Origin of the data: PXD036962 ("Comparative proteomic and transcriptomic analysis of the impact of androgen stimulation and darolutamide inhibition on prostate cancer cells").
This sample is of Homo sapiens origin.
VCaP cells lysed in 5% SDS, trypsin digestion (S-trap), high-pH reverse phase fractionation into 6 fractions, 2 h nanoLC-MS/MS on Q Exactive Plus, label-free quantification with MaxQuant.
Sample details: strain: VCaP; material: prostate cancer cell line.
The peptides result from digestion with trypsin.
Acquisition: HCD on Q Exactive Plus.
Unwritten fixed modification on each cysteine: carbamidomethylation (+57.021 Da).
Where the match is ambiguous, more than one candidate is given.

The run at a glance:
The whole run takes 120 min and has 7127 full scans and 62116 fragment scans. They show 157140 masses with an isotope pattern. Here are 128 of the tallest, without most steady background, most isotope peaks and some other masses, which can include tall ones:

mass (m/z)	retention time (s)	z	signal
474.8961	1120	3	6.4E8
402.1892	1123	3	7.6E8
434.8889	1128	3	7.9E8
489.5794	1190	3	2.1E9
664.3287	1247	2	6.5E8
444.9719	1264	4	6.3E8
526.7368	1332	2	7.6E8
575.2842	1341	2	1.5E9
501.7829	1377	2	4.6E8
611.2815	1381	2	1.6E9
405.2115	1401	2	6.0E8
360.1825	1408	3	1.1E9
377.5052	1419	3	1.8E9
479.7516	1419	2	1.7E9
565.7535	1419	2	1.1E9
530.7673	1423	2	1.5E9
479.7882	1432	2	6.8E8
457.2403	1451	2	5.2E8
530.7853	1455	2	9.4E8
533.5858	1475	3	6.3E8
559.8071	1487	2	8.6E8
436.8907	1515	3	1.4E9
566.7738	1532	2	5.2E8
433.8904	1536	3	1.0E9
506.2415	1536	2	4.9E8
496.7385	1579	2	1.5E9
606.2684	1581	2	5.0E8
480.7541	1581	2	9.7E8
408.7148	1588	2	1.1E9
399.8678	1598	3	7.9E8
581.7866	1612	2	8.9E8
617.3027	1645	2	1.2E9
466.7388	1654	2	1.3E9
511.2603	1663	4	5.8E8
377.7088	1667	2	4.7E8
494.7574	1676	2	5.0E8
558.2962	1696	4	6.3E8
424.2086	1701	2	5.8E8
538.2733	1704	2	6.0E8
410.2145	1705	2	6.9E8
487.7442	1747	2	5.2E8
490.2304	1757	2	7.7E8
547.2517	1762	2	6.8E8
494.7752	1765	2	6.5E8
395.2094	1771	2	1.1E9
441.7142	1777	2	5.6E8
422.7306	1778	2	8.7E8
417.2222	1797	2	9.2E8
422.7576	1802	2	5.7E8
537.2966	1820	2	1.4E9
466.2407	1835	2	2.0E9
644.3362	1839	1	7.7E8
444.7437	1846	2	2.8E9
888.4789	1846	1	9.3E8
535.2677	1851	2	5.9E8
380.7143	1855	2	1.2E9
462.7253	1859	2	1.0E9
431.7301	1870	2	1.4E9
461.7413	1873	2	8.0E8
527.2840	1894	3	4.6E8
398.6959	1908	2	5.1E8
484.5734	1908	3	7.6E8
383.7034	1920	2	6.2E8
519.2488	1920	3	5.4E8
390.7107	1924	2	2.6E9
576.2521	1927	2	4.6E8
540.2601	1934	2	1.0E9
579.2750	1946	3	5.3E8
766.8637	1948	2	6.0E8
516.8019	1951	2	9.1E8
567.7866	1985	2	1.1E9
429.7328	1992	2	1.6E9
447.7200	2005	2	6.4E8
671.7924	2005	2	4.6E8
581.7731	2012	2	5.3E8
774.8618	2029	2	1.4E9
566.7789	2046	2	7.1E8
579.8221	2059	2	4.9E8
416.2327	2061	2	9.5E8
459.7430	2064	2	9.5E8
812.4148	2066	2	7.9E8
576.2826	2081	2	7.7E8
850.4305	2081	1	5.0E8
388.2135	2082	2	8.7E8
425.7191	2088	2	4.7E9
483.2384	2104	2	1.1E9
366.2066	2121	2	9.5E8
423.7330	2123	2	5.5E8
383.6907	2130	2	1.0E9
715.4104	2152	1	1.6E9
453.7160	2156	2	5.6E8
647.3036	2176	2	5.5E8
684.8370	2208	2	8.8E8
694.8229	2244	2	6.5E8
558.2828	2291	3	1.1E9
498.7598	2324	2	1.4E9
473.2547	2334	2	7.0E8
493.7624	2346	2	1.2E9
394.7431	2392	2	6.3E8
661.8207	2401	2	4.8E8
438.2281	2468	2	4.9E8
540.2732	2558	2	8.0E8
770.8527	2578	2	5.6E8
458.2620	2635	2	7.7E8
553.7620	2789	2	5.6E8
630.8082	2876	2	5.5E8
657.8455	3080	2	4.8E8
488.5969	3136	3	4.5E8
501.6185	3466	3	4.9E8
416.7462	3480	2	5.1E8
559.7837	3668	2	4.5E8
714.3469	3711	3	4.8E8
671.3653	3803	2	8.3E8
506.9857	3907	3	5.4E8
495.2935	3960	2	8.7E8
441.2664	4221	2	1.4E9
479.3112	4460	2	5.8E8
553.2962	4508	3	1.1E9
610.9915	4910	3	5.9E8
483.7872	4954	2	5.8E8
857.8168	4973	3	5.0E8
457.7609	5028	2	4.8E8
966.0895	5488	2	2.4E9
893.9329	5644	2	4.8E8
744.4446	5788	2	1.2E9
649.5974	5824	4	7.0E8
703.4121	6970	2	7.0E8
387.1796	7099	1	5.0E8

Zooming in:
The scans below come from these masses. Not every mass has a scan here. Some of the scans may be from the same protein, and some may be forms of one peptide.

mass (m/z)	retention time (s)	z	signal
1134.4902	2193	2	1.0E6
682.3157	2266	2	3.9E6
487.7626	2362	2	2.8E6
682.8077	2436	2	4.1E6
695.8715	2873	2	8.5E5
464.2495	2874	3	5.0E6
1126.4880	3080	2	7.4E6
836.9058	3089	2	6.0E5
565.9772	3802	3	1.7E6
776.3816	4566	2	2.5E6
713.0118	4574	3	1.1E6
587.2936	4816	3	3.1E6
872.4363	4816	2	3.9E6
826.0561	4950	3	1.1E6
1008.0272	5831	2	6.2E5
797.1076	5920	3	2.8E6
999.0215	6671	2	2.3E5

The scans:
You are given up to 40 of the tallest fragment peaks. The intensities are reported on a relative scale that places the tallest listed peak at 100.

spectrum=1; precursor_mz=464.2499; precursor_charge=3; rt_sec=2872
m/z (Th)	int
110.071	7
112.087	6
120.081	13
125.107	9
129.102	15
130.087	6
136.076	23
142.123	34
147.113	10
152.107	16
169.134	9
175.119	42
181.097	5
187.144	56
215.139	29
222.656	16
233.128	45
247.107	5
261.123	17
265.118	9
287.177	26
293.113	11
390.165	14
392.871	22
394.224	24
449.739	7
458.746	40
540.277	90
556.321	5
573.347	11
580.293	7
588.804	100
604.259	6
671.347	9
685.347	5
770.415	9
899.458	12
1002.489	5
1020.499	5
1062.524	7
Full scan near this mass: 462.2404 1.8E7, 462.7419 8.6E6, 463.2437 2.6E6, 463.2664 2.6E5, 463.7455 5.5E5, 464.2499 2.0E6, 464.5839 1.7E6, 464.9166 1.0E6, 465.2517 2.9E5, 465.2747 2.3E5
Matched peaks: y1 +R 175.119, y3++ +LR 222.656, y4 +E 573.347, y4++ 287.177, y6++ +VD 394.224, y7++ +E 458.746, y8++ +Y 540.277, y9++ +P 588.804, y9+++ 392.871, b2 +LT 215.139, y4-NH3 556.321, y5-NH3 671.347, y6-NH3 770.415, y7-NH3 899.458, y7-H2O++ 449.739, y8-NH3 1062.524, y9-NH3++ 580.293, a2 187.144, PY-CO internal 233.128, PY internal 261.123, YE-CO internal 265.118, YE internal 293.113, PYE internal 390.165, PYEVD internal 604.259, imm. R-NH3 112.087, imm. Y 136.076
Leading candidate: LTPYEVDELRR
Certainty: high
Protein: Probable ATP-dependent RNA helicase DDX17 (DDX17, Q92841)

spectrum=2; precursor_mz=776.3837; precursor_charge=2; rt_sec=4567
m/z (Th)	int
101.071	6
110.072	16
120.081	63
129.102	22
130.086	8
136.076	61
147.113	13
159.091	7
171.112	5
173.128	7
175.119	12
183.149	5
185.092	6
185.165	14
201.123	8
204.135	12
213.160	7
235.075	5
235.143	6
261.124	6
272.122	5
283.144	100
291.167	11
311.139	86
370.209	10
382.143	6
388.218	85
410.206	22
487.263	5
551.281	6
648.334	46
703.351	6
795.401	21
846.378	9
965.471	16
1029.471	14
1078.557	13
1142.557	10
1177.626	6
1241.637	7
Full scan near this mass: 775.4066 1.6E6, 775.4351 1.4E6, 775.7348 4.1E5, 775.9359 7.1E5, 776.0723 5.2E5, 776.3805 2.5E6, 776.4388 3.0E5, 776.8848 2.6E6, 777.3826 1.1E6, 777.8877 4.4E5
Matched peaks: y1 +K 147.113, y2 +G 204.135, y3 +S 291.167, y4 +P 388.218, y5 +Y 551.281, y6 +P 648.334, y7 +F 795.401, y9 +SM[Oxidation] 1029.471, y10 +L 1142.557, y11 +V 1241.637, b2 +FY 311.139, b3 +V 410.206, y1-H2O 129.102, y1-NH3 130.086, y4-H2O 370.209, y9-CH4SO 965.471, y10-CH4SO 1078.557, y11-CH4SO 1177.626, a2 283.144, LS-CO internal 173.128, PS internal 185.092, VL-CO internal 185.165, LS internal 201.123, VL internal 213.160, SM[Oxidation] internal 235.075, PY internal 261.124, SM[Oxidation]F internal 382.143, imm. F 120.081, imm. Y 136.076
Leading candidate: FYVLSM[Oxidation]FPYPSGK
Certainty: high
Protein: Leucine--tRNA ligase, mitochondrial (LARS2, Q15031)

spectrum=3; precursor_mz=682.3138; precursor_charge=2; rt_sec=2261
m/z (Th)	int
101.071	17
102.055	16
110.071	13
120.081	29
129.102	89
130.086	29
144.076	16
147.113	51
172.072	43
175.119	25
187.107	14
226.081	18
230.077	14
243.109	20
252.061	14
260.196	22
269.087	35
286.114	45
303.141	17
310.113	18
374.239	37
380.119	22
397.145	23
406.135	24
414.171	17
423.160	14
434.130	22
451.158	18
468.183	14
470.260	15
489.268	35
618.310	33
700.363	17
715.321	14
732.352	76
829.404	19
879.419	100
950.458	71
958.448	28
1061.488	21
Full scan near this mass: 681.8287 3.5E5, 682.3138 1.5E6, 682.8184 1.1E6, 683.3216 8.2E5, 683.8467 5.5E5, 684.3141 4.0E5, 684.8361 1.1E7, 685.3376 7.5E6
Matched peaks: y1 +K 147.113, y2 +L 260.196, y3 +N 374.239, y4 +D 489.268, y5 +E 618.310, y6 +N 732.352, y7 +F 879.419, y8 +A 950.458, b2 +NG 172.072, b3 +N 286.114, b4 +Q 414.171, y1-H2O 129.102, y1-NH3 130.086, y6-NH3 715.321, y9-NH3 1061.488, b3-NH3 269.087, b4-NH3 397.145, b5-NH3 468.183, a2 144.076, DN internal 230.077, NQ internal 243.109, imm. Q 101.071, imm. E 102.055, imm. F 120.081
Leading candidate: NGNQAFNEDNLK
Certainty: high
Protein: Ragulator complex protein LAMTOR2 (LAMTOR2, Q9Y2Q5)

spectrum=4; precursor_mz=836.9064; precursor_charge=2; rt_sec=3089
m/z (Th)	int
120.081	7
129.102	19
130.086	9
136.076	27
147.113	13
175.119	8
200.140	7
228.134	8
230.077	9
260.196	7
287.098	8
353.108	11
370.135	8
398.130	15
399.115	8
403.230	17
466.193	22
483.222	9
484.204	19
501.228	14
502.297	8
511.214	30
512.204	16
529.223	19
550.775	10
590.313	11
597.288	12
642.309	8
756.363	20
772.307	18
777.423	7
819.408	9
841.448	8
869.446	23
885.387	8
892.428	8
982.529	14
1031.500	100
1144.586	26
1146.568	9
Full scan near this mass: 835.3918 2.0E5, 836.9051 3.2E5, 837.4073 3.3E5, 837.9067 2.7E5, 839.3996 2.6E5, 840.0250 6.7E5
Matched peaks: y1 +K 147.113, y2 +L 260.196, y5 +SQD 590.313, y9 1031.500, y10 +L 1144.586, b5 529.223, b6 +L 642.309, y1-H2O 129.102, y1-NH3 130.086, b4-H2O 398.130, b4-NH3 399.115, b5-H2O 511.214, b5-NH3 512.204, a5 501.228, NI-CO internal 200.140, NI internal 228.134, DN internal 230.077, GDN internal 287.098
Leading candidate: EGDNILPDQTSQDLK
Certainty: fairly high
Protein: Cell death regulator Aven (AVEN, Q9NQS1)
Probable co-eluting peptide: TSRPENAIIYNNNEDFQVGQAK (3+, m/z 836.74): y4 403.230, y5 502.297, b7 756.363, y7 777.423, b8 869.446, b9 982.529

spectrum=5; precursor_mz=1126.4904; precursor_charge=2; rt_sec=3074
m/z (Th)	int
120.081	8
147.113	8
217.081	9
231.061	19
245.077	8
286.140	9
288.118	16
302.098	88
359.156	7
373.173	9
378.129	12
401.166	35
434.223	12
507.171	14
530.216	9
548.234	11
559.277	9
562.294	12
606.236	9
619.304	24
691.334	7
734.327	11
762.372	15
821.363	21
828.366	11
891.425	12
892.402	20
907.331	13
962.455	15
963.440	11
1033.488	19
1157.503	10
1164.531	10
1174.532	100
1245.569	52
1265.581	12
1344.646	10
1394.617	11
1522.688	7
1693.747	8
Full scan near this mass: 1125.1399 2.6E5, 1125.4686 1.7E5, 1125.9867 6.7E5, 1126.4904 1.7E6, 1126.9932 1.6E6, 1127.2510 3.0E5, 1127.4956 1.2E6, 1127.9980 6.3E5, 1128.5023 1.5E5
Matched peaks: y5 562.294, y6 +E 691.334, y7 +A 762.372, y8 +E 891.425, y9 +A 962.455, y10 +A 1033.488, y11 +M 1164.531, y12 +T 1265.581, y13 +E 1394.617, y15 +GA 1522.688, y17 +GN 1693.747, b2 +SE 217.081, b3 +A 288.118, b4 +A 359.156
Leading candidate: SEAAEAGNGAETMAAEAESAQTR
Certainty: high
Protein: A-kinase anchor protein 8 (AKAP8, O43823)
Probable co-eluting peptide: DDAVFDDEVAPNAASDNASAEK (2+, m/z 1125.99): y1 147.113, b2 231.061, b3 302.098, b4 401.166, y4 434.223, b5 548.234, y6 619.304, y7 734.327, y8 821.363, y9 892.402, b8 907.331, y10 963.440, y12 1174.532, y13 1245.569, y14 1344.646

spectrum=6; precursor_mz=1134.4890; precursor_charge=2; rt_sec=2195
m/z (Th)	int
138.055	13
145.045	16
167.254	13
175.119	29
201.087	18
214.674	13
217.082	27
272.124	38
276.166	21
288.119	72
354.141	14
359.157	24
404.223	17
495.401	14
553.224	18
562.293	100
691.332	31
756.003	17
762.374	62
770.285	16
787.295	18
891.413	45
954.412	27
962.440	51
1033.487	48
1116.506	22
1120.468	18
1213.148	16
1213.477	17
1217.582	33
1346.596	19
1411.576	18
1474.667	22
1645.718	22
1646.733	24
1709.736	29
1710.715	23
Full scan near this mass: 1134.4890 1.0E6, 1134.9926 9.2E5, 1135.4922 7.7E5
Compared with scan 5, this peptide measures about 16.00 Da heavier. Shared peaks include that scan's b3, b4, y5, y6, y7, y8, y9 and y10. Moved by the same mass: scan 5's y17 to 1709.736.
Matched peaks: y1 +R 175.119, y2 +T 276.166, y3 +Q 404.223, y5 +SA 562.293, y6 +E 691.332, y7 +A 762.374, y8 +E 891.413, y9 +A 962.440, y10 +A 1033.487, y17 1709.736, b2 +SE 217.082, b3 +A 288.119, b4 +A 359.157, y15-CH4SO 1474.667, b9-NH3 770.285, EA internal 201.087, EAA internal 272.124
Leading candidate: SEAAEAGNGAETM[Oxidation]AAEAESAQTR
Certainty: high
Protein: A-kinase anchor protein 8 (AKAP8, O43823)

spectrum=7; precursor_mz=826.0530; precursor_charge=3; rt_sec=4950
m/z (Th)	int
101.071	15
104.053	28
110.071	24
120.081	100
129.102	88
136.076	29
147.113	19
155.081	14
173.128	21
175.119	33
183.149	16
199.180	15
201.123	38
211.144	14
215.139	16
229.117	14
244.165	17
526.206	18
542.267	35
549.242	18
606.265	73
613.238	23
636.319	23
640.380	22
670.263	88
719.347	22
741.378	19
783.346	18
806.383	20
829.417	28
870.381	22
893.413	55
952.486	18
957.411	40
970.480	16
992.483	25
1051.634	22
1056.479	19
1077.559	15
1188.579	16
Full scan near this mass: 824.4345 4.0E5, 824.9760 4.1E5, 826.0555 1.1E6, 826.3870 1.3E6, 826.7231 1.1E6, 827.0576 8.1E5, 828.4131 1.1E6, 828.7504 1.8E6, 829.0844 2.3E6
Matched peaks: y1 +R 175.119, y4 +GM[Oxidation]M[Oxidation] 526.206, y5 +S 613.238, y6 +G 670.263, y7 +L 783.346, y8 +S 870.381, y9 +S 957.411, y10 +V 1056.479, b7 741.378, b9 +QT 970.480, b11 +FA 1188.579, y5-CH4SO 549.242, y6-CH4SO 606.265, y7-CH4SO 719.347, y8-CH4SO 806.383, y9-CH4SO 893.413, y10-CH4SO 992.483, b9-H2O 952.486, b12-H2O++ 636.319, SL-CO internal 173.128, PL-CO internal 183.149, SL internal 201.123, PL internal 211.144, imm. Q 101.071, imm. M 104.053, imm. F 120.081
Leading candidate: GSEKPLEQTFATMVSSLGSGM[Oxidation]M[Oxidation]R
Certainty: high
Protein: Phosphatidylinositol-3-phosphatase SAC1 (SACM1L, Q9NTJ5)

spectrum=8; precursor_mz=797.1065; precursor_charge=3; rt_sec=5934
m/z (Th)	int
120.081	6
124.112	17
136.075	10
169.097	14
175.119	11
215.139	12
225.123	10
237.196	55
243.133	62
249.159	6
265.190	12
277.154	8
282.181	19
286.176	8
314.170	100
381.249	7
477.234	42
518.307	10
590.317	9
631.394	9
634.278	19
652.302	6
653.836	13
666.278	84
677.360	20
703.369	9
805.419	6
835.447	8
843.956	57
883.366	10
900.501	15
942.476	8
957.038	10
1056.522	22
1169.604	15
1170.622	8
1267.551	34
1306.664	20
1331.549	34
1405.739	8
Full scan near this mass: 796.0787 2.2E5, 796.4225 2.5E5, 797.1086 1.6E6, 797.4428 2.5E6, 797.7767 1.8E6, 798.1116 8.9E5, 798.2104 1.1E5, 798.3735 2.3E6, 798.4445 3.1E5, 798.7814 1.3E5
Matched peaks: y1 +R 175.119, y5 677.360, y6 +Q 805.419, y7 +H 942.476, y8 +N 1056.522, y9 +I 1169.604, y10 +H 1306.664, y10++ 653.836, y11 +V 1405.739, y11++ 703.369, y14++ +PAI 843.956, y15++ +L 900.501, y16++ +L 957.038, b2 +[Formyl]-TL 243.133, b3 +A 314.170, b4 +Y 477.234, b5 +L 590.317, y14-NH3++ 835.447, b2-H2O 225.123, a2 215.139, a3 286.176, PA internal 169.097, YL-CO internal 249.159, YL internal 277.154, LPA internal 282.181, PAIV internal 381.249, PAIVH internal 518.307, PAIVHI internal 631.394, imm. Y 136.075
Leading candidate: [Formyl]-TLAYLLPAIVHINHQPYLER
Certainty: fairly high
Protein: Probable ATP-dependent RNA helicase DDX17 (DDX17, Q92841)

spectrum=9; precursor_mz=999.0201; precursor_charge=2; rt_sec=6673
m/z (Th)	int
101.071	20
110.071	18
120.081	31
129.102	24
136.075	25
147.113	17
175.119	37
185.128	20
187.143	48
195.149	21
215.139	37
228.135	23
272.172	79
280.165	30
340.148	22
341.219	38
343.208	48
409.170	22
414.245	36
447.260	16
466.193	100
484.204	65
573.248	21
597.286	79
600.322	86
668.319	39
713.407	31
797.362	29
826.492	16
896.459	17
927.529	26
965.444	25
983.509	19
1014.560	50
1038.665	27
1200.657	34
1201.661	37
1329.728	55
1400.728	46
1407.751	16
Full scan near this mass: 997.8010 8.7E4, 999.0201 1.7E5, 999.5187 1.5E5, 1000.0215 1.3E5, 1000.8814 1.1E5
Matched peaks: y1 +R 175.119, y2 +P 272.172, y3 +A 343.208, y4 +A 414.245, y5 +W 600.322, y6 +I 713.407, y7 +L 826.492, y8 +T 927.529, y9 +S 1014.560, y11 +SV 1200.657, y12 +E 1329.728, y13 +A 1400.728, b3 +ELD[Dehydrated] 340.148, b5 +SG 484.204, b6 +L 597.286, b7 +A 668.319, b8 +E 797.362, b4-H2O 409.170, b5-H2O 466.193, b10-H2O 965.444, a2 215.139, LA internal 185.128, y11 isotope 1201.661
Leading candidate: ELD[Dehydrated]SGLAESVSTLIWAAPR
Certainty: low
Alternative assignments: ELDS[Dehydrated]GLAESVSTLIWAAPR - very low; E[Dehydrated]LDSGLAESVSTLIWAAPR - very low
Protein: IST1 homolog (IST1, P53990)

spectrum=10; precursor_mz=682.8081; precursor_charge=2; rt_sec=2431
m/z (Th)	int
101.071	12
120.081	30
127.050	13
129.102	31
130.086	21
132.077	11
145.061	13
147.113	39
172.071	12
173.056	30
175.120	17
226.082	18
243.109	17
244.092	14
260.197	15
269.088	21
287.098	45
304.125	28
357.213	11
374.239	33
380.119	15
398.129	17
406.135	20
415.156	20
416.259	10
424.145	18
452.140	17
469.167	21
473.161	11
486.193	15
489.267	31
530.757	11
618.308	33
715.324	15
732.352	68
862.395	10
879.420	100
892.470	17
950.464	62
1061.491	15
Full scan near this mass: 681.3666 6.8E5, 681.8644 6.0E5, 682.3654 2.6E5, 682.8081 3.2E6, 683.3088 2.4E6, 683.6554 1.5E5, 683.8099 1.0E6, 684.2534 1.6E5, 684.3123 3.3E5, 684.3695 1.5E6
Relative to scan 3, this peptide measures about 0.99 Da heavier. Shared peaks include that scan's y1, y2, y3, y4, y5, y6, y7 and y8. Shifted by that mass: that scan's b2 to 173.056, b3 to 287.098, b4 to 415.156.
Matched peaks: y1 +K 147.113, y2 +L 260.197, y3 +N 374.239, y4 +D 489.267, y5 +E 618.308, y6 +N 732.352, y7 +F 879.420, y8 +A 950.464, b2 +N[Deamidated]G 173.056, b3 +N 287.098, b4 +Q 415.156, b5 +A 486.193, y1-H2O 129.102, y1-NH3 130.086, y3-NH3 357.213, y6-NH3 715.324, y7-NH3 862.395, y9-NH3 1061.491, y9-H2O++ 530.757, b3-H2O 269.088, b4-NH3 398.129, b5-NH3 469.167, a2 145.061, GN internal 172.071, NE-H2O internal 226.082, NQ internal 243.109, NE internal 244.092, NEDN internal 473.161, imm. Q 101.071, imm. F 120.081
Leading candidate: N[Deamidated]GNQAFNEDNLK
Certainty: fairly high
Alternative assignments: NGN[Deamidated]QAFNEDNLK - very low
Protein: Ragulator complex protein LAMTOR2 (LAMTOR2, Q9Y2Q5)

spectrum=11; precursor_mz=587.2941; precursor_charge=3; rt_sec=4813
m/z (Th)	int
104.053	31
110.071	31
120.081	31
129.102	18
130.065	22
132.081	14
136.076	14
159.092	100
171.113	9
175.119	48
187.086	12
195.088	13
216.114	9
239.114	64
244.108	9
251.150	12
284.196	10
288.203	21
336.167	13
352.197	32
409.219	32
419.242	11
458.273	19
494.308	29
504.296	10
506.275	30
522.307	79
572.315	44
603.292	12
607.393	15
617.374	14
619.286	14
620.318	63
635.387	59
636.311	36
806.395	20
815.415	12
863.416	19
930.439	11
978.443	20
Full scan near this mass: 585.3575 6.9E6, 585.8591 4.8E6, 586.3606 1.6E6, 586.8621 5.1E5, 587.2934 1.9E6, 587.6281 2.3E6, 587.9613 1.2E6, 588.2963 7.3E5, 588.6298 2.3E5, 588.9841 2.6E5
Matched peaks: y1 +R 175.119, y2 +I 288.203, y3 +M 419.242, y4 +S 506.275, y5 +N 620.318, y6 +W 806.395, y7 +G 863.416, y8 +D 978.443, b2 +TH 239.114, b3 +L 352.197, b4 +G 409.219, b5 +L 522.307, b6 +I 635.387, y5-NH3 603.292, b5-H2O 504.296, b6-H2O 617.374, b11-NH3++ 619.286, a5 494.308, a6 607.393, LG internal 171.113, GW-CO internal 216.114, GW internal 244.108, HL internal 251.150, LGL internal 284.196, imm. M 104.053, imm. H 110.071, imm. W 159.092
Leading candidate: THLGLIM[Oxidation]DGWNSMIR
Certainty: high
Protein: Phosphatidylinositol-3-phosphatase SAC1 (SACM1L, Q9NTJ5)

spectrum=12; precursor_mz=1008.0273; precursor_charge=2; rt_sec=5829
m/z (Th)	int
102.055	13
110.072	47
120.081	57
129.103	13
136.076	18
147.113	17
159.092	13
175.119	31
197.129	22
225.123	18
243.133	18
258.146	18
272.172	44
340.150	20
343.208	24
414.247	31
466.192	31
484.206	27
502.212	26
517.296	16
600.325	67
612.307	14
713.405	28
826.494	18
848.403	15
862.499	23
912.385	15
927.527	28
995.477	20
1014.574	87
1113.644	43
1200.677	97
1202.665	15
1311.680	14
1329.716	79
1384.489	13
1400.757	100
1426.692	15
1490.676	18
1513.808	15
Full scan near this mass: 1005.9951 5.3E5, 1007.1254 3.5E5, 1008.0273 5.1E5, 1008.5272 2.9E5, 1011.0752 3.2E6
Matched peaks: y1 +R 175.119, y2 +P 272.172, y3 +A 343.208, y4 +A 414.247, y5 +W 600.325, y6 +I 713.405, y7 +L 826.494, y8 +T 927.527, y9 +S 1014.574, y10 +V 1113.644, y11 +S 1200.677, y12 +E 1329.716, y13 +A 1400.757, b2 +EL 243.133, b5 +DSG 502.212, b2-H2O 225.123, b3-H2O 340.150, b5-H2O 484.206, a1 102.055, SGL internal 258.146, imm. W 159.092
Leading candidate: ELDSGLAESVSTLIWAAPR
Certainty: high
Protein: IST1 homolog (IST1, P53990)

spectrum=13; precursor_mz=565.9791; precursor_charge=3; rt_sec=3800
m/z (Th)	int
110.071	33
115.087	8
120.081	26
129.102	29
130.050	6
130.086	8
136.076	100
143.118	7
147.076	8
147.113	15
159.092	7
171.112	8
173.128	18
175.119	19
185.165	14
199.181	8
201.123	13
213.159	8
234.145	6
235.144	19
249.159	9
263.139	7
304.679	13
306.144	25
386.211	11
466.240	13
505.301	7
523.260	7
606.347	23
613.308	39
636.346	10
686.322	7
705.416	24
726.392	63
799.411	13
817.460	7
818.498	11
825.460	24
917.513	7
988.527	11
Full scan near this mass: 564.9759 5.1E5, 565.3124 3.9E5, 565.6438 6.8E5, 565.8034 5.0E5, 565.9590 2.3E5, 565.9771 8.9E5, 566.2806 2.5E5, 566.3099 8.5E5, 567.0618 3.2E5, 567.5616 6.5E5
Matched peaks: no ion series assigned
Leading candidate: unidentified

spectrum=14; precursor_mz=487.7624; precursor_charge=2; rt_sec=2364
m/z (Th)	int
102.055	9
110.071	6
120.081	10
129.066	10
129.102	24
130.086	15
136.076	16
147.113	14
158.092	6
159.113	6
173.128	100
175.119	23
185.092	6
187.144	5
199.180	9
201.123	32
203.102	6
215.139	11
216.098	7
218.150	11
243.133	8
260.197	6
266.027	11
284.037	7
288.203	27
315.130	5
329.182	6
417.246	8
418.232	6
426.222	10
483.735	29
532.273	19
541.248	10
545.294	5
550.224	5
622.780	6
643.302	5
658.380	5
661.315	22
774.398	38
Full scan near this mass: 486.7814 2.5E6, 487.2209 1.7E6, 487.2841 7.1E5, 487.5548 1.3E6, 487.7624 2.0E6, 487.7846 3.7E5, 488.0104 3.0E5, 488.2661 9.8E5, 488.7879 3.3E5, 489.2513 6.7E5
Matched peaks: y1 +K 147.113, y2 +A 218.150, y4 +AE 418.232, y5 +N 532.273, y6 +E 661.315, y7 +L 774.398, b2 +SL 201.123, y1-H2O 129.102, y1-NH3 130.086, y3-H2O 329.182, y6-H2O 643.302, a2 173.128, LE-CO internal 215.139, LE internal 243.133, ENA internal 315.130, imm. E 102.055
Leading candidate: SLLENAEAK
Certainty: high
Protein: Zinc finger protein 462 (ZNF462, Q96JM2)

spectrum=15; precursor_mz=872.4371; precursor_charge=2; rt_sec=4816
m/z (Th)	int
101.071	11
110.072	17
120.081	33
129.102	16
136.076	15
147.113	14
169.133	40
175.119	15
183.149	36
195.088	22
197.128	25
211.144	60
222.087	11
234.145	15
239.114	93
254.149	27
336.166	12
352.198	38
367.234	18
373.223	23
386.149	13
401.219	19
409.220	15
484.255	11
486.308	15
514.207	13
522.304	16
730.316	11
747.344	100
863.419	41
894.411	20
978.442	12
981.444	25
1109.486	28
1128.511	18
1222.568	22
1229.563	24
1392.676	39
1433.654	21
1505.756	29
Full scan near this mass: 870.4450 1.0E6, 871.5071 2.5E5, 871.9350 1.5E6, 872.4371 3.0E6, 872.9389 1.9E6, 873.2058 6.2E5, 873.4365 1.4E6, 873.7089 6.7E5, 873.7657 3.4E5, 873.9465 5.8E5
Against scan 11, this peptide measures about 16.00 Da lighter. The peaks in common include scan 11's b2, b3, b4, b5, y1, y7 and y8.
Matched peaks: y1 +R 175.119, y7 863.419, y8 +D 978.442, y9 +M 1109.486, y10 +I 1222.568, y12 +GL 1392.676, y13 +L 1505.756, b2 +TH 239.114, b3 +L 352.198, b4 +G 409.220, b5 +L 522.304, imm. H 110.072
Leading candidate: THLGLIMDGWNSMIR
Certainty: high
Protein: Phosphatidylinositol-3-phosphatase SAC1 (SACM1L, Q9NTJ5)

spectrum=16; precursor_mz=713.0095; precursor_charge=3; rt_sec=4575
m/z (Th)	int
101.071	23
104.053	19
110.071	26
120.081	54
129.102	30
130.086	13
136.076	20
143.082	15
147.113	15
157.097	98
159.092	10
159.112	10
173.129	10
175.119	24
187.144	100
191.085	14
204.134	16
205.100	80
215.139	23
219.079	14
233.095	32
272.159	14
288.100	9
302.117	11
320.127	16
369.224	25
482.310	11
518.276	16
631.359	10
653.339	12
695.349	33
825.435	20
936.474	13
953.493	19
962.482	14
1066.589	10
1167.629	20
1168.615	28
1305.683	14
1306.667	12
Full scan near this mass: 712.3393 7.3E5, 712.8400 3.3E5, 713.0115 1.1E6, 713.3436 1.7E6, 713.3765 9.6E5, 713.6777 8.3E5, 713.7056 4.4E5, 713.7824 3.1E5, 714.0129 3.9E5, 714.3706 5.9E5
Matched peaks: y1 +K 147.113, y2 +G 204.134, y4 +WQ 518.276, y5 +L 631.359, y7 +GH 825.435, y8 +Q 953.493, y9 +I 1066.589, y10 +T 1167.629, b2 +TM 233.095, b3 +S 320.127, y1-H2O 129.102, y1-NH3 130.086, y8-NH3 936.474, b3-H2O 302.117, a2 205.100, TI-CO internal 187.144, MS-CO internal 191.085, TI internal 215.139, MS internal 219.079, imm. Q 101.071, imm. M 104.053, imm. H 110.071, imm. F 120.081, imm. W 159.092
Leading candidate: TMSMSVDAFTIQGHLWQGK
Certainty: high
Protein: Calmodulin-regulated spectrin-associated protein 3 (CAMSAP3, Q9P1Y5)

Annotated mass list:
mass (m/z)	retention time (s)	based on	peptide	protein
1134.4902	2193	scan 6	SEAAEAGNGAETM[Oxidation]AAEAESAQTR	AKAP8
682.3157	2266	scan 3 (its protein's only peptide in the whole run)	NGNQAFNEDNLK	LAMTOR2 (rests on one peptide)
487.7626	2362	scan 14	SLLENAEAK	ZNF462
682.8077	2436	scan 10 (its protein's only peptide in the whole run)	N[Deamidated]GNQAFNEDNLK (site uncertain)	LAMTOR2 (rests on one peptide)
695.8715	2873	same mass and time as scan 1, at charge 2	LTPYEVDELRR	DDX17
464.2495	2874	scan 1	LTPYEVDELRR	DDX17
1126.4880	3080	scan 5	SEAAEAGNGAETMAAEAESAQTR	AKAP8
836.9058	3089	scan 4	EGDNILPDQTSQDLK	AVEN
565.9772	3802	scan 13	unknown	-
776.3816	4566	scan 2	FYVLSM[Oxidation]FPYPSGK	LARS2
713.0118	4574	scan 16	TMSMSVDAFTIQGHLWQGK	CAMSAP3
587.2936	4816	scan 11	THLGLIM[Oxidation]DGWNSMIR	SACM1L
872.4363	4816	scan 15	THLGLIMDGWNSMIR	SACM1L
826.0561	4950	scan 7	GSEKPLEQTFATMVSSLGSGM[Oxidation]M[Oxidation]R	SACM1L
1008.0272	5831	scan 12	ELDSGLAESVSTLIWAAPR	IST1
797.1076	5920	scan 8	[Formyl]-TLAYLLPAIVHINHQPYLER	DDX17
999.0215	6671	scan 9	ELD[Dehydrated]SGLAESVSTLIWAAPR (site uncertain)	IST1

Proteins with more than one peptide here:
- Scans 1 and 8: 2 peptides of Probable ATP-dependent RNA helicase DDX17 (DDX17, Q92841). These scans cover residues 144-154 and 222-241 of its 729 residues.
- Scans 7, 11 and 15: 2 peptides of Phosphatidylinositol-3-phosphatase SAC1 (SACM1L, Q9NTJ5). These scans cover residues 312-334 and 466-480 of its 587 residues.